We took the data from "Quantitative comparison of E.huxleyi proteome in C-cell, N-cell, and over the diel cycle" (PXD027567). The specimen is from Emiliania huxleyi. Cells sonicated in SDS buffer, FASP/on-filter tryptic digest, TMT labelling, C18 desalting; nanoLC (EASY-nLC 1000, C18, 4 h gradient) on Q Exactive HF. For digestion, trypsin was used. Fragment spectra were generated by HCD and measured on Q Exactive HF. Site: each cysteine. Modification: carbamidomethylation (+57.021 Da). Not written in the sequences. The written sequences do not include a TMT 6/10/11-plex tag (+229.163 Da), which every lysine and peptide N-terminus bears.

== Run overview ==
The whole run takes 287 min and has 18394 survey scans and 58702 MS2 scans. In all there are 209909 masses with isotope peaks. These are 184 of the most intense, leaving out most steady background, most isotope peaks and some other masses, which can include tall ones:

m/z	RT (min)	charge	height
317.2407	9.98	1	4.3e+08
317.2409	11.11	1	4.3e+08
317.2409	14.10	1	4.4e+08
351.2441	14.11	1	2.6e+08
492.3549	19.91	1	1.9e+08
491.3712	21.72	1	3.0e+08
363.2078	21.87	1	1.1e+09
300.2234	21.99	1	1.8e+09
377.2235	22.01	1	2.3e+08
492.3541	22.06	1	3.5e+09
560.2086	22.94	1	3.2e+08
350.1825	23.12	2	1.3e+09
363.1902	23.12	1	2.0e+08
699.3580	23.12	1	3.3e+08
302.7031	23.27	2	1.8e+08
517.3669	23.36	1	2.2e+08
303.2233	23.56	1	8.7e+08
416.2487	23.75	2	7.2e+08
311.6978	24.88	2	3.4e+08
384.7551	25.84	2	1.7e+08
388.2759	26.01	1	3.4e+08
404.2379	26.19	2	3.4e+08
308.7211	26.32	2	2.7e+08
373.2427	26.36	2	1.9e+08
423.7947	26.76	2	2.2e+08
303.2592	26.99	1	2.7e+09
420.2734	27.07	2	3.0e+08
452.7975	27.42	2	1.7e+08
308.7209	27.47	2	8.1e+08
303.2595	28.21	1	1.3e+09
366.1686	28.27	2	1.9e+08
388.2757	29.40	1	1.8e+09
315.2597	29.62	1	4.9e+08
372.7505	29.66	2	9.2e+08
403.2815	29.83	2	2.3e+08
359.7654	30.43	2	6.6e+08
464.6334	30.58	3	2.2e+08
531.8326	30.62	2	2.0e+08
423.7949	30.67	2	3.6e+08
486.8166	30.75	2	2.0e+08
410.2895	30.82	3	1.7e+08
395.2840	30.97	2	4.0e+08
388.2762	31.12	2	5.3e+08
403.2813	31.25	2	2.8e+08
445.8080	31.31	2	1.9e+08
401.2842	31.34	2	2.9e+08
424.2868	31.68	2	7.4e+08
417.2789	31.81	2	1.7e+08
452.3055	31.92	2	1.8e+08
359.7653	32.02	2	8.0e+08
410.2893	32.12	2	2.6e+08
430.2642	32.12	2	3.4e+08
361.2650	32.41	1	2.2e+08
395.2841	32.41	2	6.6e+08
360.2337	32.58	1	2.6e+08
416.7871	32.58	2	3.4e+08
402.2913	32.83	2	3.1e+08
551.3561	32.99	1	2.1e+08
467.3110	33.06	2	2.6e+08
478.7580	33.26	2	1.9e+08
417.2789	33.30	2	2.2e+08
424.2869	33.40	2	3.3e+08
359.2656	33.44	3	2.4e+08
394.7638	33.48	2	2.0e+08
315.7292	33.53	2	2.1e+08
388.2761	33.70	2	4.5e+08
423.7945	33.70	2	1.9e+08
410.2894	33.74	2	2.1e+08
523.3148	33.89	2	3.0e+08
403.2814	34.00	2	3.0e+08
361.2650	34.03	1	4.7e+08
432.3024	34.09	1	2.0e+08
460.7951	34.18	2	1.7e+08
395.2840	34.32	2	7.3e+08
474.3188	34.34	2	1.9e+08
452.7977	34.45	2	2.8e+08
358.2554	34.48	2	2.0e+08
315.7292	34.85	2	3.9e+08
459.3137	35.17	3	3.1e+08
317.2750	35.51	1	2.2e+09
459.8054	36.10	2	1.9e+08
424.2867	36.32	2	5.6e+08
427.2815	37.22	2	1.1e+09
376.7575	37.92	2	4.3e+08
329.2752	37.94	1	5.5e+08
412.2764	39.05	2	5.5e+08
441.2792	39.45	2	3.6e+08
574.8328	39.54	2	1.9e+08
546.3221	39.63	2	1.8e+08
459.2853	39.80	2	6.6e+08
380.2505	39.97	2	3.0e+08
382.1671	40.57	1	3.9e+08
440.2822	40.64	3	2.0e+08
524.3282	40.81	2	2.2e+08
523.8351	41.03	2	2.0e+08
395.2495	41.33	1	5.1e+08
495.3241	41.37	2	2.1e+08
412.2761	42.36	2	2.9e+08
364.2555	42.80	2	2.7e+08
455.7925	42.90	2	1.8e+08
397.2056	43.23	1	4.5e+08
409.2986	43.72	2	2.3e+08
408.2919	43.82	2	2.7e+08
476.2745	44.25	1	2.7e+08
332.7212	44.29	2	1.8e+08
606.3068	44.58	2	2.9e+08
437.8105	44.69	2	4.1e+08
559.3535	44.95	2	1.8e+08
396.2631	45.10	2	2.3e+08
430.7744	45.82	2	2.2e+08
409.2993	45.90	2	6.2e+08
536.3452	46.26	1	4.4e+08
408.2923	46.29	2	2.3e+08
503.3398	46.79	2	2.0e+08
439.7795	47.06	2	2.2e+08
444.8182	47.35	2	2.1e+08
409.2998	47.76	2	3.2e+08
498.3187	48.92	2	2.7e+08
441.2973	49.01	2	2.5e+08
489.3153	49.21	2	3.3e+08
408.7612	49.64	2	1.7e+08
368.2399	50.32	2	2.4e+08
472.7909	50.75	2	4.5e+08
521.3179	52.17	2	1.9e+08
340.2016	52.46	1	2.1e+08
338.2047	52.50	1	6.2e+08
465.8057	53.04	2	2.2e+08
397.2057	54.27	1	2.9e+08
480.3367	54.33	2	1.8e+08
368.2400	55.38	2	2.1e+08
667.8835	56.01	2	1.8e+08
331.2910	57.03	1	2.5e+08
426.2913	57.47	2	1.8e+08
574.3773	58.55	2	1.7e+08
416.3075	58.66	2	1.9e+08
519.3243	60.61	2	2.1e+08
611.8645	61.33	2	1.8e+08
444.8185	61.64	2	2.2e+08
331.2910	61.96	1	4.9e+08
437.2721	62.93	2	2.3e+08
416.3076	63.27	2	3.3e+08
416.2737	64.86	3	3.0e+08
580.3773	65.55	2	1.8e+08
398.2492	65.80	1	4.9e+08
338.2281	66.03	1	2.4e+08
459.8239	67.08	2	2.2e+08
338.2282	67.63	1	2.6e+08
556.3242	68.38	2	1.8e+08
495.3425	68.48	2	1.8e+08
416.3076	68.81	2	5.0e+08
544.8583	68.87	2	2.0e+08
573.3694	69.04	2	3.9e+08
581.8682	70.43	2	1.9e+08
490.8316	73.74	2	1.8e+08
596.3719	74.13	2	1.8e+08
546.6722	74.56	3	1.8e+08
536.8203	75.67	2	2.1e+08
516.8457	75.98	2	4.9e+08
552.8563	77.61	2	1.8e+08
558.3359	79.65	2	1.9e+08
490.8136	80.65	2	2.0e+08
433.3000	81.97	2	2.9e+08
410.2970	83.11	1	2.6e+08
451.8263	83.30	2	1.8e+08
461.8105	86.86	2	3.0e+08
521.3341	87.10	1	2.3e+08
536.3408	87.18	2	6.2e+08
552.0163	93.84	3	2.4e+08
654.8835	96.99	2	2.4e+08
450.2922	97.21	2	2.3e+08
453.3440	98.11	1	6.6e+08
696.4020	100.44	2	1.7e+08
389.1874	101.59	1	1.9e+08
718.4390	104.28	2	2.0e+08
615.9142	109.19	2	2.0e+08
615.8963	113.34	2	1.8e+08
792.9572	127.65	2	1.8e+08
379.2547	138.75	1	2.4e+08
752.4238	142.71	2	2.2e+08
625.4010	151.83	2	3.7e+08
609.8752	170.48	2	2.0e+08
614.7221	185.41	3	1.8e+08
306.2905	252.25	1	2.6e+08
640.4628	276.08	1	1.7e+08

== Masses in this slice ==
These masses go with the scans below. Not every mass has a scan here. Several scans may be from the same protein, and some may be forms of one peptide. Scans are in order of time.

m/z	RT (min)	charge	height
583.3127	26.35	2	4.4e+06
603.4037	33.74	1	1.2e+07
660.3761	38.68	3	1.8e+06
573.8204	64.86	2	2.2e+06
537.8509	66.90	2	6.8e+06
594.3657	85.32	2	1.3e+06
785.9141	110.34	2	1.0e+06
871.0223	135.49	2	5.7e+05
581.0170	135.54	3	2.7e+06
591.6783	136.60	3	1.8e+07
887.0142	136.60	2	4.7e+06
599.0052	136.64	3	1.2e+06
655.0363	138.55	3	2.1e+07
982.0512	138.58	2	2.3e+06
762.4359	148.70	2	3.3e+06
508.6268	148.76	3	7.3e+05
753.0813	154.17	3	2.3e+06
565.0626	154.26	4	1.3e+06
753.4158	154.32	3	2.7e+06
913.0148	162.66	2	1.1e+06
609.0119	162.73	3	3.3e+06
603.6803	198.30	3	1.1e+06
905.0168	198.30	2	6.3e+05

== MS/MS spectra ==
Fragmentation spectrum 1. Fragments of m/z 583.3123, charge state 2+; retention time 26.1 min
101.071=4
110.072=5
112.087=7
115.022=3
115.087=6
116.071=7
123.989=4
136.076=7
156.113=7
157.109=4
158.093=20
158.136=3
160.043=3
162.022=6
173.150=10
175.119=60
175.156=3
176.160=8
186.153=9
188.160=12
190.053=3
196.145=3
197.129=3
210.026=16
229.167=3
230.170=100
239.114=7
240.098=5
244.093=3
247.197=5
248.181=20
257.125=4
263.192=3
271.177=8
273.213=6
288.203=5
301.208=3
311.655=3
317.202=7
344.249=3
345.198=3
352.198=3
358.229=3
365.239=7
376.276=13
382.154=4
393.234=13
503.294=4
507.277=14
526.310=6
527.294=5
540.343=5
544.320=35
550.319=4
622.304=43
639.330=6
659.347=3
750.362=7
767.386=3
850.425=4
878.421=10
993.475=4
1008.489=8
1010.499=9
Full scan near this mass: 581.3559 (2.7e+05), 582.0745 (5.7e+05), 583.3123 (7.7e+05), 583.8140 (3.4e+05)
Candidate sequences: {"YNDQQIR": "99%"}
Assignments: imm. Q = 101.071; imm. R-NH3 = 112.087; imm. Y = 136.076; y1-H2O+ = 157.109; y1-NH3+ = 158.093; y1+ = 175.119; cleaved tag = 230.170; y2-NH3+ = 271.177; y2+ = 288.203; a1+ = 365.239; b1+ = 393.234; b2+ = 507.277; y4-H2O+ = 526.310; y4-NH3+ = 527.294; y4+ = 544.320; b3+ = 622.304; y5+ = 659.347; b4+ = 750.362; a5+ = 850.425; b5+ = 878.421

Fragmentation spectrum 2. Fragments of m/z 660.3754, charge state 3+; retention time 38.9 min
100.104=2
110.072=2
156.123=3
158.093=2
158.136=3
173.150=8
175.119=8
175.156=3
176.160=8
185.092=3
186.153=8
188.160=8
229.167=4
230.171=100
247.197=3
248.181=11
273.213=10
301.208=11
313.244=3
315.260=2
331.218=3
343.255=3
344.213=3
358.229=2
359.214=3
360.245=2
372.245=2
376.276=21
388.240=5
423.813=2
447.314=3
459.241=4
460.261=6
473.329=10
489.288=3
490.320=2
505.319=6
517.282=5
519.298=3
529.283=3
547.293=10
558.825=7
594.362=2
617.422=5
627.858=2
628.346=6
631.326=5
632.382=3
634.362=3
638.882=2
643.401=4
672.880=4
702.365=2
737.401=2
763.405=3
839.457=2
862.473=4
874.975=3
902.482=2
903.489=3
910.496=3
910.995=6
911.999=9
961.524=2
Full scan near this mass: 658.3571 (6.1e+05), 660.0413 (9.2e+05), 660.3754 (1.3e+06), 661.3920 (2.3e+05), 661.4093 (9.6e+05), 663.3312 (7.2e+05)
Candidate sequences: {"ASENAGKVEEEK with an M+1 precursor": "99%"}
Assignments: cleaved tag = 230.171; a1+ = 273.213; b1+ = 301.208; a2+ = 360.245; y1+ = 376.276; b2+ = 388.240; a3+ = 489.288; y2+ = 505.319; b3+ = 517.282; b7++ = 558.825; b4+ = 631.326; y3+ = 634.362; y7++ = 638.882; internal-GKVE = 643.401; b9++ = 672.880; b5+ = 702.365; b10++ = 737.401; y4+ = 763.405; y11++ = 839.457; y5+ = 862.473

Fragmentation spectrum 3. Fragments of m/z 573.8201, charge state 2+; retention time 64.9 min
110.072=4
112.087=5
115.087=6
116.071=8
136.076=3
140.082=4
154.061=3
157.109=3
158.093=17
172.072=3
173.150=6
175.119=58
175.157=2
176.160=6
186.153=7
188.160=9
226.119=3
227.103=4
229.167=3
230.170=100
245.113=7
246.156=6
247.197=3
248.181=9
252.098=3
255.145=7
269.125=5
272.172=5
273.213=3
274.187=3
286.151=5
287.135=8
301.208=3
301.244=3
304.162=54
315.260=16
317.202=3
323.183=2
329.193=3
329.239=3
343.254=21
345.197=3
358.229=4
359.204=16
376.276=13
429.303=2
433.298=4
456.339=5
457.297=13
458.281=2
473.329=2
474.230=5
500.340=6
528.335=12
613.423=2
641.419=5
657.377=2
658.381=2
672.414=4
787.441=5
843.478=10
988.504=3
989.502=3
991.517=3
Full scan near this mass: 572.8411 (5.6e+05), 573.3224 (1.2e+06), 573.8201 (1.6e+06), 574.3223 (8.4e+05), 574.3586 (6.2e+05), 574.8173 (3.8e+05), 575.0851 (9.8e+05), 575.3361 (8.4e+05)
Candidate sequences: {"LNALSDER": "85%", "another sequence or form": "15%"}
Assignments: imm. R-NH3 = 112.087; y1-H2O+ = 157.109; y1-NH3+ = 158.093; y1+ = 175.119; cleaved tag = 230.170; y2-H2O+ = 286.151; y2-NH3+ = 287.135; y2+ = 304.162; a1+ = 315.260; b1+ = 343.254; a2+ = 429.303; b2+ = 457.297; a3+ = 500.340; b3+ = 528.335; a4+ = 613.423; b4+ = 641.419; b6+ = 843.478

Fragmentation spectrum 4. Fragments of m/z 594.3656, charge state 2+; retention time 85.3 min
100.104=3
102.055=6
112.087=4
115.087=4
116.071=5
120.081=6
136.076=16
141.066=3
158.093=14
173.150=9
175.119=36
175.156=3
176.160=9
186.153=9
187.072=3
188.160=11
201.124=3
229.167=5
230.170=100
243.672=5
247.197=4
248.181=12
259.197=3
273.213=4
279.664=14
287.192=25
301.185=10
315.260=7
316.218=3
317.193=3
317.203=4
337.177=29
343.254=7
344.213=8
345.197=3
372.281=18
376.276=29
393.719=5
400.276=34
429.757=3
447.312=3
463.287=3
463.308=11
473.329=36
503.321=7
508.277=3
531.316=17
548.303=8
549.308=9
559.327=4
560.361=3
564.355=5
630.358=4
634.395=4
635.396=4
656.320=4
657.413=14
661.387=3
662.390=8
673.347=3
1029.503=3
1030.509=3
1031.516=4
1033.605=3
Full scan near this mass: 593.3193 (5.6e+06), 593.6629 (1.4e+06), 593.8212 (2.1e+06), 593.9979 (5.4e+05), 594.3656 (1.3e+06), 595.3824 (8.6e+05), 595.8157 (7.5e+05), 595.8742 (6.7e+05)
Candidate sequences: {"GLMPSPK": "99%"}
Assignments: cleaved tag = 230.170; a1+ = 259.197; b1+ = 287.192; a2+ = 372.281; y1+ = 376.276; b2+ = 400.276; y2+ = 473.329; a3+ = 503.321; b3+ = 531.316; y3+ = 560.361; y4+ = 657.413

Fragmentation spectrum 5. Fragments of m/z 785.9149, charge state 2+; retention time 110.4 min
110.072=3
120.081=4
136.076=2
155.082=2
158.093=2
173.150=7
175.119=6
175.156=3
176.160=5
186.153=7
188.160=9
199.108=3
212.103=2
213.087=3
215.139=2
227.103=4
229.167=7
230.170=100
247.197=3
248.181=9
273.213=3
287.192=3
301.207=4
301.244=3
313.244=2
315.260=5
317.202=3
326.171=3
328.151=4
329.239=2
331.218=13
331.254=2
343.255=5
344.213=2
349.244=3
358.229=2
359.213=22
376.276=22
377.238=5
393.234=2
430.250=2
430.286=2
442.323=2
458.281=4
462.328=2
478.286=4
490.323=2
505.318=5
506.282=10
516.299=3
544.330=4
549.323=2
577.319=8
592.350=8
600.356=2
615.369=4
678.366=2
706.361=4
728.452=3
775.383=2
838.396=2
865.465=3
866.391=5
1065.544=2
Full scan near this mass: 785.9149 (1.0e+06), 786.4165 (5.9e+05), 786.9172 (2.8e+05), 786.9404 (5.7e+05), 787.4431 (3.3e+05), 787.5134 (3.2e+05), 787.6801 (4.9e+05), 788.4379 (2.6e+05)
Candidate sequences: {"EFAECISEK": "99%"}
Assignments: imm. F = 120.081; cleaved tag = 230.170; a1+ = 331.218; y4-H2O++ = 344.213; b1+ = 359.213; y1+ = 376.276; a2+ = 478.286; y2+ = 505.318; b2+ = 506.282; a3+ = 549.323; b3+ = 577.319; y3+ = 592.350; a4+ = 678.366; b4+ = 706.361; a5+ = 838.396; y5+ = 865.465; b5+ = 866.391; y7+ = 1065.544

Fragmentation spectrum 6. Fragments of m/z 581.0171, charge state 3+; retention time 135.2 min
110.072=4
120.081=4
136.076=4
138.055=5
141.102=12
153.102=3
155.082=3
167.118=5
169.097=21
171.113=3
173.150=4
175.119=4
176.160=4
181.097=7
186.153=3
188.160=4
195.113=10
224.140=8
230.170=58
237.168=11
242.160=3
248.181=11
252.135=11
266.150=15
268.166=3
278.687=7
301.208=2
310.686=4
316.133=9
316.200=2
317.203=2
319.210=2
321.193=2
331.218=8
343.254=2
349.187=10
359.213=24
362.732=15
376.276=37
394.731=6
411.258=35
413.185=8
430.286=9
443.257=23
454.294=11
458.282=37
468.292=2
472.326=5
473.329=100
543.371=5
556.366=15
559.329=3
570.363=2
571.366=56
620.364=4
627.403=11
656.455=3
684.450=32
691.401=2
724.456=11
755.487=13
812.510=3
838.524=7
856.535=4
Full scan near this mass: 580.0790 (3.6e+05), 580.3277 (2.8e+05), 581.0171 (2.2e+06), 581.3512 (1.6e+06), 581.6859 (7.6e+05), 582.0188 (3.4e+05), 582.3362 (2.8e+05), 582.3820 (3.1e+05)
Candidate sequences: {"EVLLATPPAM(ox)PK": "99%"}
Assignments: internal-PA-CO = 141.102; internal-PP-CO = 167.118; internal-PA = 169.097; internal-PP = 195.113; cleaved tag = 230.170; y2++ = 237.168; internal-PPA = 266.150; y3-CH4SO++ = 278.687; y3++ = 310.686; internal-PAM(ox) = 316.133; a1+ = 331.218; b1+ = 359.213; y5-CH4SO++ = 362.732; y1+ = 376.276; y5++ = 394.731; y6-CH4SO++ = 411.258; internal-PPAM(ox) = 413.185; a2+ = 430.286; y6++ = 443.257; b2+ = 458.282; y2+ = 473.329; a3+ = 543.371; y3-CH4SO+ = 556.366; b3+ = 571.366; y3+ = 620.364; y4-CH4SO+ = 627.403; a4+ = 656.455; b4+ = 684.450; y4+ = 691.401; y5-CH4SO+ = 724.456; b5+ = 755.487; b6-H2O+ = 838.524; b6+ = 856.535

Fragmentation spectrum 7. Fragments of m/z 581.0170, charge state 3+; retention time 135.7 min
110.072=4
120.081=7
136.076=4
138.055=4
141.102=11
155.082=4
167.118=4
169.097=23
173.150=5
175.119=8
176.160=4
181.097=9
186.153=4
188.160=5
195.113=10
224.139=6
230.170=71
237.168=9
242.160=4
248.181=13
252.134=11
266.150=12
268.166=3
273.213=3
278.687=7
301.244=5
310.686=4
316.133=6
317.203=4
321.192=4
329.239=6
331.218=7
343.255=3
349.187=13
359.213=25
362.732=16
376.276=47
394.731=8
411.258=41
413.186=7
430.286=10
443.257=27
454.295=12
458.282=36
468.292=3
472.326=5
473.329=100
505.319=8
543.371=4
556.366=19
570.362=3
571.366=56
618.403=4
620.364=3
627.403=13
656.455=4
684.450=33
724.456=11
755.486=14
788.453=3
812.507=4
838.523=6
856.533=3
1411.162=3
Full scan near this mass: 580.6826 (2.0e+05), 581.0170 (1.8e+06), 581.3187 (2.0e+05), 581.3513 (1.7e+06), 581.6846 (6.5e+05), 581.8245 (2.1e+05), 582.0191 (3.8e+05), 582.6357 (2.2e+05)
The same precursor as scan 6. The peaks in common include scan 6's b6+, y1+, y2+, y2++, y3+, y3++, y5++ and y6++.
Candidate sequences: {"EVLLATPPAM(ox)PK": "99%"}
Assignments: internal-PA-CO = 141.102; internal-PP-CO = 167.118; internal-PA = 169.097; internal-PP = 195.113; cleaved tag = 230.170; y2++ = 237.168; internal-PPA = 266.150; y3-CH4SO++ = 278.687; y3++ = 310.686; internal-PAM(ox) = 316.133; a1+ = 331.218; b1+ = 359.213; y5-CH4SO++ = 362.732; y1+ = 376.276; y5++ = 394.731; y6-CH4SO++ = 411.258; internal-PPAM(ox) = 413.186; a2+ = 430.286; y6++ = 443.257; b2+ = 458.282; y2+ = 473.329; a3+ = 543.371; y3-CH4SO+ = 556.366; b3+ = 571.366; y3+ = 620.364; y4-CH4SO+ = 627.403; a4+ = 656.455; b4+ = 684.450; y5-CH4SO+ = 724.456; b5+ = 755.486; y5+ = 788.453; b6-H2O+ = 838.523; b6+ = 856.533

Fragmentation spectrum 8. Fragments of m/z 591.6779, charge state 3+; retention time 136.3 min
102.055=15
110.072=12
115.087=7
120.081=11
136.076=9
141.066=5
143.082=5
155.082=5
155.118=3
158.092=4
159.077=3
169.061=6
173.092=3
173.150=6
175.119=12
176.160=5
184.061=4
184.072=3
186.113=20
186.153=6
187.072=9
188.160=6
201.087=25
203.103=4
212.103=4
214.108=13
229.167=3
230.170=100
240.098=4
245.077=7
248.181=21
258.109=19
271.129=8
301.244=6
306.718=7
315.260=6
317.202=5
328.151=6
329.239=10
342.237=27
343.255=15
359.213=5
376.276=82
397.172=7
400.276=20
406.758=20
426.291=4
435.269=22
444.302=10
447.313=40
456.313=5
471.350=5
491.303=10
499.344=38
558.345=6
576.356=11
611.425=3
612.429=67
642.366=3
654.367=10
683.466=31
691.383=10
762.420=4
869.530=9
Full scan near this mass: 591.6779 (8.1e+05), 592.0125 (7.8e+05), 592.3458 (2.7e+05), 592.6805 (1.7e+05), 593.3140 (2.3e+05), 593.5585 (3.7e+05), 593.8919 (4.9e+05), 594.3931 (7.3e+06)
Candidate sequences: {"VAVLAEGAAADEAK": "99%"}
Assignments: imm. E = 102.055; cleaved tag = 230.170; internal-AEG-H2O = 240.098; internal-AEG = 258.109; a1+ = 301.244; b1+ = 329.239; y1+ = 376.276; b2+ = 400.276; y2+ = 447.313; a3+ = 471.350; b3+ = 499.344; y3-H2O+ = 558.345; y3+ = 576.356; b4+ = 612.429; b5+ = 683.466; y4+ = 691.383; y5+ = 762.420; b7+ = 869.530

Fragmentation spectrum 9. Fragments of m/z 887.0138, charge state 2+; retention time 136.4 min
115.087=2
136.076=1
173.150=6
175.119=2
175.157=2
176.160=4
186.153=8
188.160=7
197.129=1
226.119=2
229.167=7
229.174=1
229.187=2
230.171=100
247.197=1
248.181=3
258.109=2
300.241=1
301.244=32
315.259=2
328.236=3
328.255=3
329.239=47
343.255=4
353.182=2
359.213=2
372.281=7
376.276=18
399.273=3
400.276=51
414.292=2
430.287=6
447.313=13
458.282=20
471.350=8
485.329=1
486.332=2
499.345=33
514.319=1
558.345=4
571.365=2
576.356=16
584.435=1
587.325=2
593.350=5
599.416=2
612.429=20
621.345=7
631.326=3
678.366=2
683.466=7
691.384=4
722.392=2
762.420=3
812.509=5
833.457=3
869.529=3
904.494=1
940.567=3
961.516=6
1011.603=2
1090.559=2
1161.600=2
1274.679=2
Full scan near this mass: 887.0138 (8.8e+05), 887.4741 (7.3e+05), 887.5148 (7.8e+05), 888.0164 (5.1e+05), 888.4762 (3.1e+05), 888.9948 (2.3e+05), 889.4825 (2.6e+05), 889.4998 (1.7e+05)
The same neutral mass as scan 8, in a different charge state and at about the same time. Shared peaks include scan 8's b4+, b5+, b7+, y1+, y2+, y3+, y4+ and y5+.
Candidate sequences: {"VAVLAEGAAADEAK": "99%"}
Assignments: cleaved tag = 230.171; internal-AEG = 258.109; a1+ = 301.244; b1+ = 329.239; a2+ = 372.281; y1+ = 376.276; b2+ = 400.276; y2-NH3+ = 430.287; y2+ = 447.313; a3+ = 471.350; b3+ = 499.345; y3-H2O+ = 558.345; y3+ = 576.356; a4+ = 584.435; b4+ = 612.429; y12-H2O++ = 678.366; b5+ = 683.466; y4+ = 691.384; y5+ = 762.420; b6+ = 812.509; y6+ = 833.457; b7+ = 869.529; y7+ = 904.494; b8+ = 940.567; y8+ = 961.516; b9+ = 1011.603; y9+ = 1090.559; y10+ = 1161.600; y11+ = 1274.679

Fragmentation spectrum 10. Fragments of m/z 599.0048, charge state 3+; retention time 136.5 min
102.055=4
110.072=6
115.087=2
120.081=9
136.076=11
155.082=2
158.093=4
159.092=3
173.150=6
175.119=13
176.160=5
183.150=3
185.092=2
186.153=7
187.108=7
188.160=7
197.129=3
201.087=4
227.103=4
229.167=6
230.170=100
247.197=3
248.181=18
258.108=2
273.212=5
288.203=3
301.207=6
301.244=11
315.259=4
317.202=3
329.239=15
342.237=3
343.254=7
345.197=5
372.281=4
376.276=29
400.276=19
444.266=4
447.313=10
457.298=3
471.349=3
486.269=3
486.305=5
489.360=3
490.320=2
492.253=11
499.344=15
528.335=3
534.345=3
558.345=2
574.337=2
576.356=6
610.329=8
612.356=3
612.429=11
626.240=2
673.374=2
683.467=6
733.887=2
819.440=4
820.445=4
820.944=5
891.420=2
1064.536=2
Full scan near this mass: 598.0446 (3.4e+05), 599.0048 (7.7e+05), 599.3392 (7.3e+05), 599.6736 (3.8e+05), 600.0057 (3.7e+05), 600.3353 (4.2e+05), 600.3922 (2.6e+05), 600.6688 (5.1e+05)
Compared with scan 9, this peptide measures about 21.98 Da heavier. Shared peaks include scan 9's b1+, b2+, b3+, b4+, b5+, y1+, y2+ and y3+.
Candidate sequences: {"VAVLAEGAAADEAK plus a sodium ion in place of a proton (+21.982 Da), site not determined": "90%"}
Assignments: imm. E = 102.055; cleaved tag = 230.170; internal-AEG = 258.108; a1+ = 301.244; b1+ = 329.239; a2+ = 372.281; y1+ = 376.276; b2+ = 400.276; y2+ = 447.313; a3+ = 471.349; y8++ = 492.253; b3+ = 499.344; y3-H2O+ = 558.345; y3+ = 576.356; b4+ = 612.429; b5+ = 683.467; y13++ = 733.887

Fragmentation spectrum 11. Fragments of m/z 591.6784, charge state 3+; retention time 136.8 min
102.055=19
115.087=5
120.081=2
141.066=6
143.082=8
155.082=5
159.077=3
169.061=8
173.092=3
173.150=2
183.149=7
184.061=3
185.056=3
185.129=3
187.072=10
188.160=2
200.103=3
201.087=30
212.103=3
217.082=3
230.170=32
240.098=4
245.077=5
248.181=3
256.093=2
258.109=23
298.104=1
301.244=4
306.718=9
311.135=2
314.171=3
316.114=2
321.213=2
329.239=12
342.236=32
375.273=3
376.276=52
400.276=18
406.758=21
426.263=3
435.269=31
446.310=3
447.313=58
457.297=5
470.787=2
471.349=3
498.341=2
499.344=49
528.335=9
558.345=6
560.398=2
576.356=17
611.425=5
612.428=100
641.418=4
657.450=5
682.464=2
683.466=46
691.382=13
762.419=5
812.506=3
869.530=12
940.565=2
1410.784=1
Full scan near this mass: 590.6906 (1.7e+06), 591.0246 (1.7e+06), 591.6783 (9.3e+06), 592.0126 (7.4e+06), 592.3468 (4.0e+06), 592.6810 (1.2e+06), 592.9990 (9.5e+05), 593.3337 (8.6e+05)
Same neutral mass as scan 9, at another charge and at about the same time. Recurring here: that scan's b6+, b7+, b8+, y1+, y2+, y3+, y4+ and y5+.
Candidate sequences: {"VAVLAEGAAADEAK": "99%"}
Assignments: imm. E = 102.055; internal-AA-CO = 115.087; internal-AA = 143.082; internal-EG-CO = 159.077; internal-EG-H2O = 169.061; internal-AE-CO = 173.092; internal-LA = 185.129; internal-EG = 187.072; internal-GAA = 200.103; internal-AE = 201.087; internal-DE-CO = 217.082; cleaved tag = 230.170; internal-AEG-H2O = 240.098; internal-DE = 245.077; internal-AEG = 258.109; internal-ADE-H2O = 298.104; a1+ = 301.244; internal-LAE = 314.171; internal-ADE = 316.114; b1+ = 329.239; y1+ = 376.276; b2+ = 400.276; y2+ = 447.313; a3+ = 471.349; b3+ = 499.344; y3-H2O+ = 558.345; y3+ = 576.356; b4+ = 612.428; b5+ = 683.466; y4+ = 691.382; y5+ = 762.419; b6+ = 812.506; b7+ = 869.530; b8+ = 940.565
Another precursor seems to contribute: VQAIADSGAAPLAK [z=3] - b2+ = 457.297; b3+ = 528.335; y3+ = 560.398; b4+ = 641.418; y4+ = 657.450

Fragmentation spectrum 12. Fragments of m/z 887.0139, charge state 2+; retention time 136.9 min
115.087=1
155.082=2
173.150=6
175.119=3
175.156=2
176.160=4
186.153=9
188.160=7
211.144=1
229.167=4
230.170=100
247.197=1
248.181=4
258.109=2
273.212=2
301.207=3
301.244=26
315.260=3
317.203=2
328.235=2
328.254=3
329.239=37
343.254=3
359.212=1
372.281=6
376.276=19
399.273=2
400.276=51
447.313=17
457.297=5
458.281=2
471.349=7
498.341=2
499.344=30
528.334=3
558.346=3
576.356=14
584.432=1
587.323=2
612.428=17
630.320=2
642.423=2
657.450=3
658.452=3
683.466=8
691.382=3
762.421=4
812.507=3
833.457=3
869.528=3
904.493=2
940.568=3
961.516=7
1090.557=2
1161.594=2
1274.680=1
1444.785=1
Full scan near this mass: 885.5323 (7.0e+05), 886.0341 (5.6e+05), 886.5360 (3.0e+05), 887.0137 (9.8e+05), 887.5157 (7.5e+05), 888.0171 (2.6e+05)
The same neutral mass as scan 11, at another charge and at about the same time. Recurring here: scan 11's b6+, b7+, b8+, y1+, y2+, y3+, y4+ and y5+.
Candidate sequences: {"VAVLAEGAAADEAK": "99%"}
Assignments: cleaved tag = 230.170; internal-AEG = 258.109; a1+ = 301.244; b1+ = 329.239; a2+ = 372.281; y1+ = 376.276; b2+ = 400.276; y2+ = 447.313; a3+ = 471.349; b3+ = 499.344; y3-H2O+ = 558.346; y3+ = 576.356; a4+ = 584.432; b4+ = 612.428; b5+ = 683.466; y4+ = 691.382; y5+ = 762.421; b6+ = 812.507; y6+ = 833.457; b7+ = 869.528; y7+ = 904.493; b8+ = 940.568; y8+ = 961.516; y9+ = 1090.557; y10+ = 1161.594; y11+ = 1274.680; y13+ = 1444.785

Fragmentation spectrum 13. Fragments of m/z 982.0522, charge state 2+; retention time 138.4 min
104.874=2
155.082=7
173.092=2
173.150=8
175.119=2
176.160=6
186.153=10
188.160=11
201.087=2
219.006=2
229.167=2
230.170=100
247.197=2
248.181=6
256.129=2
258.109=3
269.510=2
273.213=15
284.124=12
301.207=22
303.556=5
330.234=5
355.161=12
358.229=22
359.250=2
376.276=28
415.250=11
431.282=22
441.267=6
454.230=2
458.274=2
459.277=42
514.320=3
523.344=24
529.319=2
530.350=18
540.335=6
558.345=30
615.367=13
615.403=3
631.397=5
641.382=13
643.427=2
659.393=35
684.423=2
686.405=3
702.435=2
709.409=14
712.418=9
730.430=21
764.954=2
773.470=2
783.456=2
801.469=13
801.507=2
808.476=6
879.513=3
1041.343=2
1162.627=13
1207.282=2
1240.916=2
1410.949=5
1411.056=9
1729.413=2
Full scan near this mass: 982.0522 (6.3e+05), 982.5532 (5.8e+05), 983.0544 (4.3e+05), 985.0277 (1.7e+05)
Candidate sequences: {"AGTVTAAPGEAVGEFK": "99%"}
Assignments: internal-PG = 155.082; internal-TA = 173.092; internal-EA = 201.087; cleaved tag = 230.170; internal-GEA = 258.109; a1+ = 273.213; internal-PGE = 284.124; b1+ = 301.207; a2+ = 330.234; internal-APGE = 355.161; b2+ = 358.229; y1-NH3+ = 359.250; y1+ = 376.276; a3+ = 431.282; b3-H2O+ = 441.267; internal-PGEAV = 454.230; b3+ = 459.277; y2+ = 523.344; a4+ = 530.350; b4-H2O+ = 540.335; b4+ = 558.345; a5+ = 631.397; b5-H2O+ = 641.382; b5+ = 659.393; a6+ = 702.435; y4+ = 709.409; b6-H2O+ = 712.418; b6+ = 730.430; a7+ = 773.470; b7-H2O+ = 783.456; b7+ = 801.469; y5+ = 808.476; y6+ = 879.513; y9+ = 1162.627

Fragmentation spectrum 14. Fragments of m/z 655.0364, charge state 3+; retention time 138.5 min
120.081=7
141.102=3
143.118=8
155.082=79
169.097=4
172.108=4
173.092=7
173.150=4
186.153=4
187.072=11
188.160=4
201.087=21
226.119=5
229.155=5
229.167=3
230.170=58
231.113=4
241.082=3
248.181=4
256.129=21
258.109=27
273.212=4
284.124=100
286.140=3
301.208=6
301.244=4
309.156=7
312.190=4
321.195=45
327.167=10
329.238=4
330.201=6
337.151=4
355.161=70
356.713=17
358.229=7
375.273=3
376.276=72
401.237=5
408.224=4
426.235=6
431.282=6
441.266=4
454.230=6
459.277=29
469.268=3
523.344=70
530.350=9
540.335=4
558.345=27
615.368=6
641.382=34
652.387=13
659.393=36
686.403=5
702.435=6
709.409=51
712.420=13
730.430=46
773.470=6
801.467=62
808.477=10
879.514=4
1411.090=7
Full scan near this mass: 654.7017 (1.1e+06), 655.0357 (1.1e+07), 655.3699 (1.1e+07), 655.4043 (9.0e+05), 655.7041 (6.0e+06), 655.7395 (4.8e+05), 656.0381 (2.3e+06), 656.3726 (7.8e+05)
The same neutral mass as scan 13, at another charge and at about the same time. The peaks in common include that scan's b5+, b6+, b7+, y1+, y2+, y4+, y5+ and y6+.
Candidate sequences: {"AGTVTAAPGEAVGEFK": "99%"}
Assignments: imm. F = 120.081; internal-AP-CO = 141.102; internal-PG = 155.082; internal-AP = 169.097; internal-TA = 173.092; internal-GE = 187.072; internal-EA = 201.087; internal-APG = 226.119; cleaved tag = 230.170; internal-GEA = 258.109; a1+ = 273.212; internal-PGE = 284.124; internal-VGE = 286.140; b1+ = 301.208; internal-APGE = 355.161; b2+ = 358.229; y1+ = 376.276; a3+ = 431.282; b3-H2O+ = 441.266; internal-PGEAV = 454.230; b3+ = 459.277; y2+ = 523.344; a4+ = 530.350; b4-H2O+ = 540.335; b4+ = 558.345; b5-H2O+ = 641.382; y3+ = 652.387; b5+ = 659.393; a6+ = 702.435; y4+ = 709.409; b6-H2O+ = 712.420; b6+ = 730.430; a7+ = 773.470; b7+ = 801.467; y5+ = 808.477; y6+ = 879.514

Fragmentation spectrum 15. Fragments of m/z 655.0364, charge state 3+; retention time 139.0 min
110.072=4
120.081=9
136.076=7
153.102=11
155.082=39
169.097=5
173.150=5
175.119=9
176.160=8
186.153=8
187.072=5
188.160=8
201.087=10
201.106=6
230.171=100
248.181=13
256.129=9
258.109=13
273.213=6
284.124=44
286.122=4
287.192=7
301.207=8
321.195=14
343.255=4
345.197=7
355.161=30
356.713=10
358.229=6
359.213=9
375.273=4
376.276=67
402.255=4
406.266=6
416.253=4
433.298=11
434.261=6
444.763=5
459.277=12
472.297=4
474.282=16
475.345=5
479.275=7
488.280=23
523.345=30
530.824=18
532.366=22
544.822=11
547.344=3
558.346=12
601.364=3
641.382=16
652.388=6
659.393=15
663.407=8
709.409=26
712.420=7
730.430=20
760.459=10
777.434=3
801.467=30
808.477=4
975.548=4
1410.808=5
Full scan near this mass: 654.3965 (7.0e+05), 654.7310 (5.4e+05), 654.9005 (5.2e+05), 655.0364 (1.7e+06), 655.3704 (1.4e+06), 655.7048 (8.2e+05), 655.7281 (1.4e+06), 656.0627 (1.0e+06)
The same precursor as scan 14. Recurring here: scan 14's b5+, b6+, b7+, y1+, y2+, y3+, y4+ and y5+.
Candidate sequences: {"AGTVTAAPGEAVGEFK": "99%"}
Assignments: imm. F = 120.081; cleaved tag = 230.171; internal-GEA = 258.109; a1+ = 273.213; internal-PGE = 284.124; b1+ = 301.207; internal-APGE = 355.161; b2+ = 358.229; y1+ = 376.276; b3+ = 459.277; y2+ = 523.345; b4+ = 558.346; b5-H2O+ = 641.382; y3+ = 652.388; b5+ = 659.393; y4+ = 709.409; b6-H2O+ = 712.420; b6+ = 730.430; b7+ = 801.467; y5+ = 808.477

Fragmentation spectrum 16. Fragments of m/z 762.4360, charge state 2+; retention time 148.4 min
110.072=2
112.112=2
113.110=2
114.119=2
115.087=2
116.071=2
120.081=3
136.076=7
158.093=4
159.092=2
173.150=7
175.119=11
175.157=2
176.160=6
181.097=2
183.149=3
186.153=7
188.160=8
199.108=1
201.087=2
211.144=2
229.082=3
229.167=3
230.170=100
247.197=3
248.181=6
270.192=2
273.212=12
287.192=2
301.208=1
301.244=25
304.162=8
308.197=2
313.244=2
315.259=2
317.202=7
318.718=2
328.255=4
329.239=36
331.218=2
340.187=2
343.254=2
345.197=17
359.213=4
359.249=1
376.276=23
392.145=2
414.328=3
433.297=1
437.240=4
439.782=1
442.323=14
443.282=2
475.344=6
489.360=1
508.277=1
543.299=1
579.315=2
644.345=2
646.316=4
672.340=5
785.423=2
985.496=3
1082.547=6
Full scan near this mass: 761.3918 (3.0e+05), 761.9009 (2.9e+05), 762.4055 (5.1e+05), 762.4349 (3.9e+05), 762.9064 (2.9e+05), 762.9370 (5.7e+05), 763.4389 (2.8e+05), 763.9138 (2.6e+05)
Candidate sequences: {"VLPPLEAAAEER": "99%"}
Assignments: y1-NH3+ = 158.093; y1+ = 175.119; cleaved tag = 230.170; a1+ = 301.244; y2+ = 304.162; internal-LPP = 308.197; b1+ = 329.239; internal-PLE = 340.187; a2+ = 414.328; internal-PPLE = 437.240; b2+ = 442.323; internal-PPLEA = 508.277; internal-PPLEAA = 579.315; y6+ = 646.316; y9+ = 985.496; y10+ = 1082.547

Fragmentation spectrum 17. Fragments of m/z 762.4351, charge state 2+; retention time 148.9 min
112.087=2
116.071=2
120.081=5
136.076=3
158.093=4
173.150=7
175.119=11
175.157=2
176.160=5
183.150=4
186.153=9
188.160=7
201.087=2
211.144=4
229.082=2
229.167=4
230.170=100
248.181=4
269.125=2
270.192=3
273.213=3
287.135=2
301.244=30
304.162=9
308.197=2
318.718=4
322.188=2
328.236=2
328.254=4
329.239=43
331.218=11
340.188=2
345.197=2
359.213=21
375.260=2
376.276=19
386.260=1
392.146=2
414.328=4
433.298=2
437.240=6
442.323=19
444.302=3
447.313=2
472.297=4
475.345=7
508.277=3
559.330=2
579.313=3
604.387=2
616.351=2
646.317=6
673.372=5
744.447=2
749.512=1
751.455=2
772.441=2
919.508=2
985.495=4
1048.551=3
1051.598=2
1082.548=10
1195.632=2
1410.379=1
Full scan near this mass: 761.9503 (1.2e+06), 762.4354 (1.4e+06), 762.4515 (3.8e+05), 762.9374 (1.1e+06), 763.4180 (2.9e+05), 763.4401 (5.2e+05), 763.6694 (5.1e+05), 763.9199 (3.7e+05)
The same precursor as scan 16. The peaks in common include scan 16's b1+, b2+, y1+, y2+, y6+, y9+ and y10+.
Candidate sequences: {"VLPPLEAAAEER": "99%"}
Assignments: imm. R-NH3 = 112.087; y1-NH3+ = 158.093; y1+ = 175.119; cleaved tag = 230.170; y2-NH3+ = 287.135; a1+ = 301.244; y2+ = 304.162; internal-LPP = 308.197; b1+ = 329.239; internal-PLE = 340.188; a2+ = 414.328; internal-PPLE = 437.240; b2+ = 442.323; internal-PPLEA = 508.277; internal-PPLEAA = 579.313; y6+ = 646.317; b5+ = 749.512; y9+ = 985.495; y10+ = 1082.548; y11+ = 1195.632

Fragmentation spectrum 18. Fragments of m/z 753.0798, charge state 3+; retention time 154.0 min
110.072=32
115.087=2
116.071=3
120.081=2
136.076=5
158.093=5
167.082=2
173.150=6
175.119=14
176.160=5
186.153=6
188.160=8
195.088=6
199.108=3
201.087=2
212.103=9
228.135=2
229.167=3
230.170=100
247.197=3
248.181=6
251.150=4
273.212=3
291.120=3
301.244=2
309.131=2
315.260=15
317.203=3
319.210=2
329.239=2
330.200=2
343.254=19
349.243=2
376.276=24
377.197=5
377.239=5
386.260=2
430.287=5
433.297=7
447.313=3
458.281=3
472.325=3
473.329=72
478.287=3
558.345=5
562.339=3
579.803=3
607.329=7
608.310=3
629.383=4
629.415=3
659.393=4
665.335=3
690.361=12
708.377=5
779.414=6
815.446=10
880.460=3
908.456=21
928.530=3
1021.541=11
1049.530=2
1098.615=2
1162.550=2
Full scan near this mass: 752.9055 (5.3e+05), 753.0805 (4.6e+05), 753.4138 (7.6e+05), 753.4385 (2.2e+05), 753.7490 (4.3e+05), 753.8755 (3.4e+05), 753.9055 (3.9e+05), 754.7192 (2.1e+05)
Candidate sequences: {"FTETAELHGNLNLDPK": "99%"}
Assignments: imm. H = 110.072; imm. F = 120.081; internal-HG = 195.088; internal-AE = 201.087; internal-NL = 228.135; cleaved tag = 230.170; internal-LH = 251.150; internal-HGN = 309.131; a1+ = 349.243; y1+ = 376.276; b1+ = 377.239; y2+ = 473.329; b2+ = 478.287; b8++ = 579.803; b3+ = 607.329; b9++ = 608.310; b10++ = 665.335; b4-H2O+ = 690.361; b4+ = 708.377; b5+ = 779.414; a6+ = 880.460; b6+ = 908.456; b7+ = 1021.541

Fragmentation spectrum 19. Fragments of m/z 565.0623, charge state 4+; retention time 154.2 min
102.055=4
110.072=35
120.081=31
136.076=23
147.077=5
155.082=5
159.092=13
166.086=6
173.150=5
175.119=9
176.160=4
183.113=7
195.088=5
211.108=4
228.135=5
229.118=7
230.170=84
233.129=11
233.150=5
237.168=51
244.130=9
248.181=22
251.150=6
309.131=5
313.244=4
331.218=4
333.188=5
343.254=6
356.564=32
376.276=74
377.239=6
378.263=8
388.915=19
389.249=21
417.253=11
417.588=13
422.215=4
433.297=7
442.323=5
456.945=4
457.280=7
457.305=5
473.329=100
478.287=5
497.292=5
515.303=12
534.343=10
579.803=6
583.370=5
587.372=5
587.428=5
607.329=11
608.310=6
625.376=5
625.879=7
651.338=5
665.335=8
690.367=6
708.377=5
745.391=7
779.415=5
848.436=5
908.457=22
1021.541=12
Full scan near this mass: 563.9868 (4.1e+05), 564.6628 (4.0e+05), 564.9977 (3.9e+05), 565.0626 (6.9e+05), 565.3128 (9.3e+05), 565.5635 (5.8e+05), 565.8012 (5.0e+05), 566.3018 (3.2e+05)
The same neutral mass as scan 18, at another charge and at about the same time. The peaks in common include that scan's b5+, b6+, b7+, b8++, b9++, b10++, y1+ and y2+.
Candidate sequences: {"FTETAELHGNLNLDPK": "99%"}
Assignments: imm. E = 102.055; imm. H = 110.072; imm. F = 120.081; internal-HG = 195.088; internal-NL = 228.135; internal-LD = 229.118; cleaved tag = 230.170; y2++ = 237.168; internal-LH = 251.150; internal-HGN = 309.131; y1+ = 376.276; b1+ = 377.239; internal-LHGN = 422.215; y2+ = 473.329; b2+ = 478.287; b8++ = 579.803; b3+ = 607.329; b9++ = 608.310; b10++ = 665.335; b4-H2O+ = 690.367; b4+ = 708.377; b5+ = 779.415; b6+ = 908.457; b7+ = 1021.541

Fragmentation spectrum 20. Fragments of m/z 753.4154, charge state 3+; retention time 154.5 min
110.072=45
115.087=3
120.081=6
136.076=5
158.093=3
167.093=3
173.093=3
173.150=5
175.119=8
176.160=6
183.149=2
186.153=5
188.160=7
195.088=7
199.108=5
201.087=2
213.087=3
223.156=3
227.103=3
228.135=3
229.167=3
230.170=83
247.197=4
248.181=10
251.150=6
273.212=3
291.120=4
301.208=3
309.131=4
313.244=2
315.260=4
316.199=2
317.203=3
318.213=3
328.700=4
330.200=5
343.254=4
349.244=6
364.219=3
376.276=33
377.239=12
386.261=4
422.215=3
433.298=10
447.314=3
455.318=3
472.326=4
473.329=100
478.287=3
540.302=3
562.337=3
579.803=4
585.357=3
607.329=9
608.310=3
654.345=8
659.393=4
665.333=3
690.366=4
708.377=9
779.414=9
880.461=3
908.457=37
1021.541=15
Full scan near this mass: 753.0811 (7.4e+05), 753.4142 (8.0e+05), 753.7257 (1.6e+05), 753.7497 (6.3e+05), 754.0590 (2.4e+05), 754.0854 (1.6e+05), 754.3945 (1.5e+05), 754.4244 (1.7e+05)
Candidate sequences: {"FTETAELHGNLNLDPK with an M+1 precursor": "99%"}
Assignments: imm. H = 110.072; imm. F = 120.081; internal-HG-CO = 167.093; internal-TA = 173.093; internal-HG = 195.088; internal-AE = 201.087; internal-DP = 213.087; internal-LH-CO = 223.156; internal-NL = 228.135; cleaved tag = 230.170; internal-LH = 251.150; internal-HGN = 309.131; a1+ = 349.244; y1+ = 376.276; b1+ = 377.239; internal-LHGN = 422.215; y2-H2O+ = 455.318; y2+ = 473.329; b2+ = 478.287; b8++ = 579.803; b3+ = 607.329; b9++ = 608.310; b10++ = 665.333; b4-H2O+ = 690.366; b4+ = 708.377; b5+ = 779.414; a6+ = 880.461; b6+ = 908.457; b7+ = 1021.541

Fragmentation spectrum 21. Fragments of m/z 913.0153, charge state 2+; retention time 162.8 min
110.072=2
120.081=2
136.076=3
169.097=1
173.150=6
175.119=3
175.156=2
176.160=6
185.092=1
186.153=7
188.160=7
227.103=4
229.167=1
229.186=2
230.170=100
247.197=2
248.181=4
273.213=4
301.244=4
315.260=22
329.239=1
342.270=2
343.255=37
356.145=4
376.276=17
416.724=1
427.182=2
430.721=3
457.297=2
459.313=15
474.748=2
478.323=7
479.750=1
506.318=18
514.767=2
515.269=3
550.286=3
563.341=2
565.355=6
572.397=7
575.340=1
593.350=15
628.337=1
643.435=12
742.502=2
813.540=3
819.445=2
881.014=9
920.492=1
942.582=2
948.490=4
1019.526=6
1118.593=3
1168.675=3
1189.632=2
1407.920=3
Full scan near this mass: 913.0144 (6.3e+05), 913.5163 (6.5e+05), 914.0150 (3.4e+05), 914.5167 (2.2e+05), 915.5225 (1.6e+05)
Candidate sequences: {"LYSPEEAVALM(ox)K": "99%"}
Assignments: imm. Y = 136.076; cleaved tag = 230.170; a1+ = 315.260; b1+ = 343.255; internal-PEE = 356.145; y1+ = 376.276; internal-PEEA = 427.182; y2-CH4SO+ = 459.313; a2+ = 478.323; b2+ = 506.318; a3+ = 565.355; y3-CH4SO+ = 572.397; b3-H2O+ = 575.340; b3+ = 593.350; y4-CH4SO+ = 643.435; y5-CH4SO+ = 742.502; y6-CH4SO+ = 813.540; b5+ = 819.445; p-CH4SO++ = 881.014; a6+ = 920.492; y7-CH4SO+ = 942.582; b6+ = 948.490; b7+ = 1019.526; b8+ = 1118.593; y9-CH4SO+ = 1168.675; b9+ = 1189.632

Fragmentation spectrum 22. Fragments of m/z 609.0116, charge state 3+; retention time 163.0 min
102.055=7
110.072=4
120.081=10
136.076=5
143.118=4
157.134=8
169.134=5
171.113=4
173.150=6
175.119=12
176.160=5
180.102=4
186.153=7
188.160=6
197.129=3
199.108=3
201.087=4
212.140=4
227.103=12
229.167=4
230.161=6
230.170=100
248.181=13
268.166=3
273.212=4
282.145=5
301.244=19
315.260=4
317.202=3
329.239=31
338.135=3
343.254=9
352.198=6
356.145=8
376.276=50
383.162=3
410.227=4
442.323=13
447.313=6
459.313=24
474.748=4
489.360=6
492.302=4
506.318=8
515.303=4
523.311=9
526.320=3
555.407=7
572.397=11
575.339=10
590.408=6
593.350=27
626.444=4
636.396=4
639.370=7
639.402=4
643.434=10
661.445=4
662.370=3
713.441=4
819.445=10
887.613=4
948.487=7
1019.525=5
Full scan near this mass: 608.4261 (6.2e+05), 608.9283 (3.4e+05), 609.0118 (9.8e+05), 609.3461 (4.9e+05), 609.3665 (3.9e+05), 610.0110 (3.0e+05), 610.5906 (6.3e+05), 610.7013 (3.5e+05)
Same neutral mass as scan 21, in a different charge state and at about the same time. The peaks in common include scan 21's b1+, b2+, b3+, b5+, b6+, b7+ and y1+.
Candidate sequences: {"LYSPEEAVALM(ox)K": "99%"}
Assignments: imm. E = 102.055; imm. Y = 136.076; cleaved tag = 230.170; a1+ = 315.260; internal-PEE-H2O = 338.135; b1+ = 343.254; internal-PEE = 356.145; y1+ = 376.276; y2-CH4SO+ = 459.313; b2+ = 506.318; y2+ = 523.311; y3-CH4SO+ = 572.397; b3-H2O+ = 575.339; b3+ = 593.350; y3+ = 636.396; y4-CH4SO+ = 643.434; b5+ = 819.445; b6+ = 948.487; b7+ = 1019.525

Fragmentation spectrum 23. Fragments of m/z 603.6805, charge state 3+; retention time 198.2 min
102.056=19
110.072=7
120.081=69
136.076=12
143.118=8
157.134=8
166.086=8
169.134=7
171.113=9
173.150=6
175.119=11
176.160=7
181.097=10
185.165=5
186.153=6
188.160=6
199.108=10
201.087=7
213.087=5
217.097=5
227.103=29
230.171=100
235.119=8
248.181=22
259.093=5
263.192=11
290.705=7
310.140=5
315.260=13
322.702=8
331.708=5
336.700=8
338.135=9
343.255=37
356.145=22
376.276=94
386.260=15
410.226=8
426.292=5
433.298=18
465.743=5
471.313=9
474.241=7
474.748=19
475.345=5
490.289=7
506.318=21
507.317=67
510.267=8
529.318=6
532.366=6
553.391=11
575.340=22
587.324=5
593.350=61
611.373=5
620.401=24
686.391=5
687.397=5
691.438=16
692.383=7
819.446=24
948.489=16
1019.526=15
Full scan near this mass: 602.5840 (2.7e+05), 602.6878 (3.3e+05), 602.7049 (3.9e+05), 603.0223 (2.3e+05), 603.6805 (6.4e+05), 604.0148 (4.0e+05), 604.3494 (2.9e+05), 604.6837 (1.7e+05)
Relative to scan 22, the neutral mass is about 15.99 Da lighter. Recurring here: that scan's b1+, b2+, b3+, b5+, b6+, b7+ and y1+. Shifted by that mass: scan 22's y2+ to 507.317, y3+ to 620.401.
Candidate sequences: {"LYSPEEAVALMK": "99%"}
Assignments: imm. E = 102.056; imm. Y = 136.076; internal-AV-CO = 143.118; internal-AV = 171.113; internal-PE-CO = 199.108; internal-EA = 201.087; internal-PE = 227.103; cleaved tag = 230.171; internal-EE = 259.093; a1+ = 315.260; internal-PEE-H2O = 338.135; b1+ = 343.255; internal-PEE = 356.145; y1+ = 376.276; y2-NH3+ = 490.289; b2+ = 506.318; y2+ = 507.317; b3-H2O+ = 575.340; b3+ = 593.350; y3+ = 620.401; y4+ = 691.438; b5+ = 819.446; b6+ = 948.489; b7+ = 1019.526

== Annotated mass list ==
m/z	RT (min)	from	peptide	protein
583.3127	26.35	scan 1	YNDQQIR	Ribosomal protein (R1F730)
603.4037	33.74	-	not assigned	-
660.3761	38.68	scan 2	ASENAGKVEEEK with an M+1 precursor	Ribosomal protein (R1F730)
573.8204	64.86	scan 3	LNALSDER	NADH dehydrogenase [ubiquinone] iron-sulfur protein 5 (R1E660)
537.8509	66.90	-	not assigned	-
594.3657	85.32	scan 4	GLMPSPK	Ribosomal protein (R1F730)
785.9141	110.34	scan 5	EFAECISEK	NADH dehydrogenase [ubiquinone] iron-sulfur protein 5 (R1E660)
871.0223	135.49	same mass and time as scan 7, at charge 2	EVLLATPPAM(ox)PK	Ribosomal protein (R1F730)
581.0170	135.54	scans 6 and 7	EVLLATPPAM(ox)PK	Ribosomal protein (R1F730)
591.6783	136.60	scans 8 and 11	VAVLAEGAAADEAK	Ribosomal protein (R1F730)
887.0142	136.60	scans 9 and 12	VAVLAEGAAADEAK	Ribosomal protein (R1F730)
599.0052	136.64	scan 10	VAVLAEGAAADEAK, carrying a sodium ion in place of a proton (+21.982 Da) at an undetermined site	Ribosomal protein (R1F730)
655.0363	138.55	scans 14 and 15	AGTVTAAPGEAVGEFK	Ribosomal protein (R1F730)
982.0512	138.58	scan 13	AGTVTAAPGEAVGEFK	Ribosomal protein (R1F730)
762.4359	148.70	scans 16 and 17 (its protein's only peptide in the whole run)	VLPPLEAAAEER	FAD-binding oxidoreductase/transferase type 4 C-terminal domain-containing protein (R1DMC3) (rests on one peptide)
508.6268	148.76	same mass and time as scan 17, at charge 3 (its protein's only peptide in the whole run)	VLPPLEAAAEER	FAD-binding oxidoreductase/transferase type 4 C-terminal domain-containing protein (R1DMC3) (rests on one peptide)
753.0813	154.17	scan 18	FTETAELHGNLNLDPK	Ribosomal protein (R1F730)
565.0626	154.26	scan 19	FTETAELHGNLNLDPK	Ribosomal protein (R1F730)
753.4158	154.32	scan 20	FTETAELHGNLNLDPK with an M+1 precursor	Ribosomal protein (R1F730)
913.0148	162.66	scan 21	LYSPEEAVALM(ox)K	Ribosomal protein (R1F730)
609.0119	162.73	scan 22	LYSPEEAVALM(ox)K	Ribosomal protein (R1F730)
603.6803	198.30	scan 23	LYSPEEAVALMK	Ribosomal protein (R1F730)
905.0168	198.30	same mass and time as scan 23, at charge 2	LYSPEEAVALMK	Ribosomal protein (R1F730)

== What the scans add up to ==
- Scans 1, 2, 4, 6, 7, 8, 9, 10, 11, 12, 13, 14, 15, 18, 19, 20, 21, 22 and 23: 8 peptides of Ribosomal protein (EMIHUDRAFT_468608, R1F730). These scans cover residues 48-71, 78-100, 115-128, 152-163 and 175-197 of its 208 residues.
- Scans 3 and 5: 2 peptides of NADH dehydrogenase [ubiquinone] iron-sulfur protein 5 (EMIHUDRAFT_450743, R1E660). These scans cover residues 61-69 and 130-137 of its 169 residues.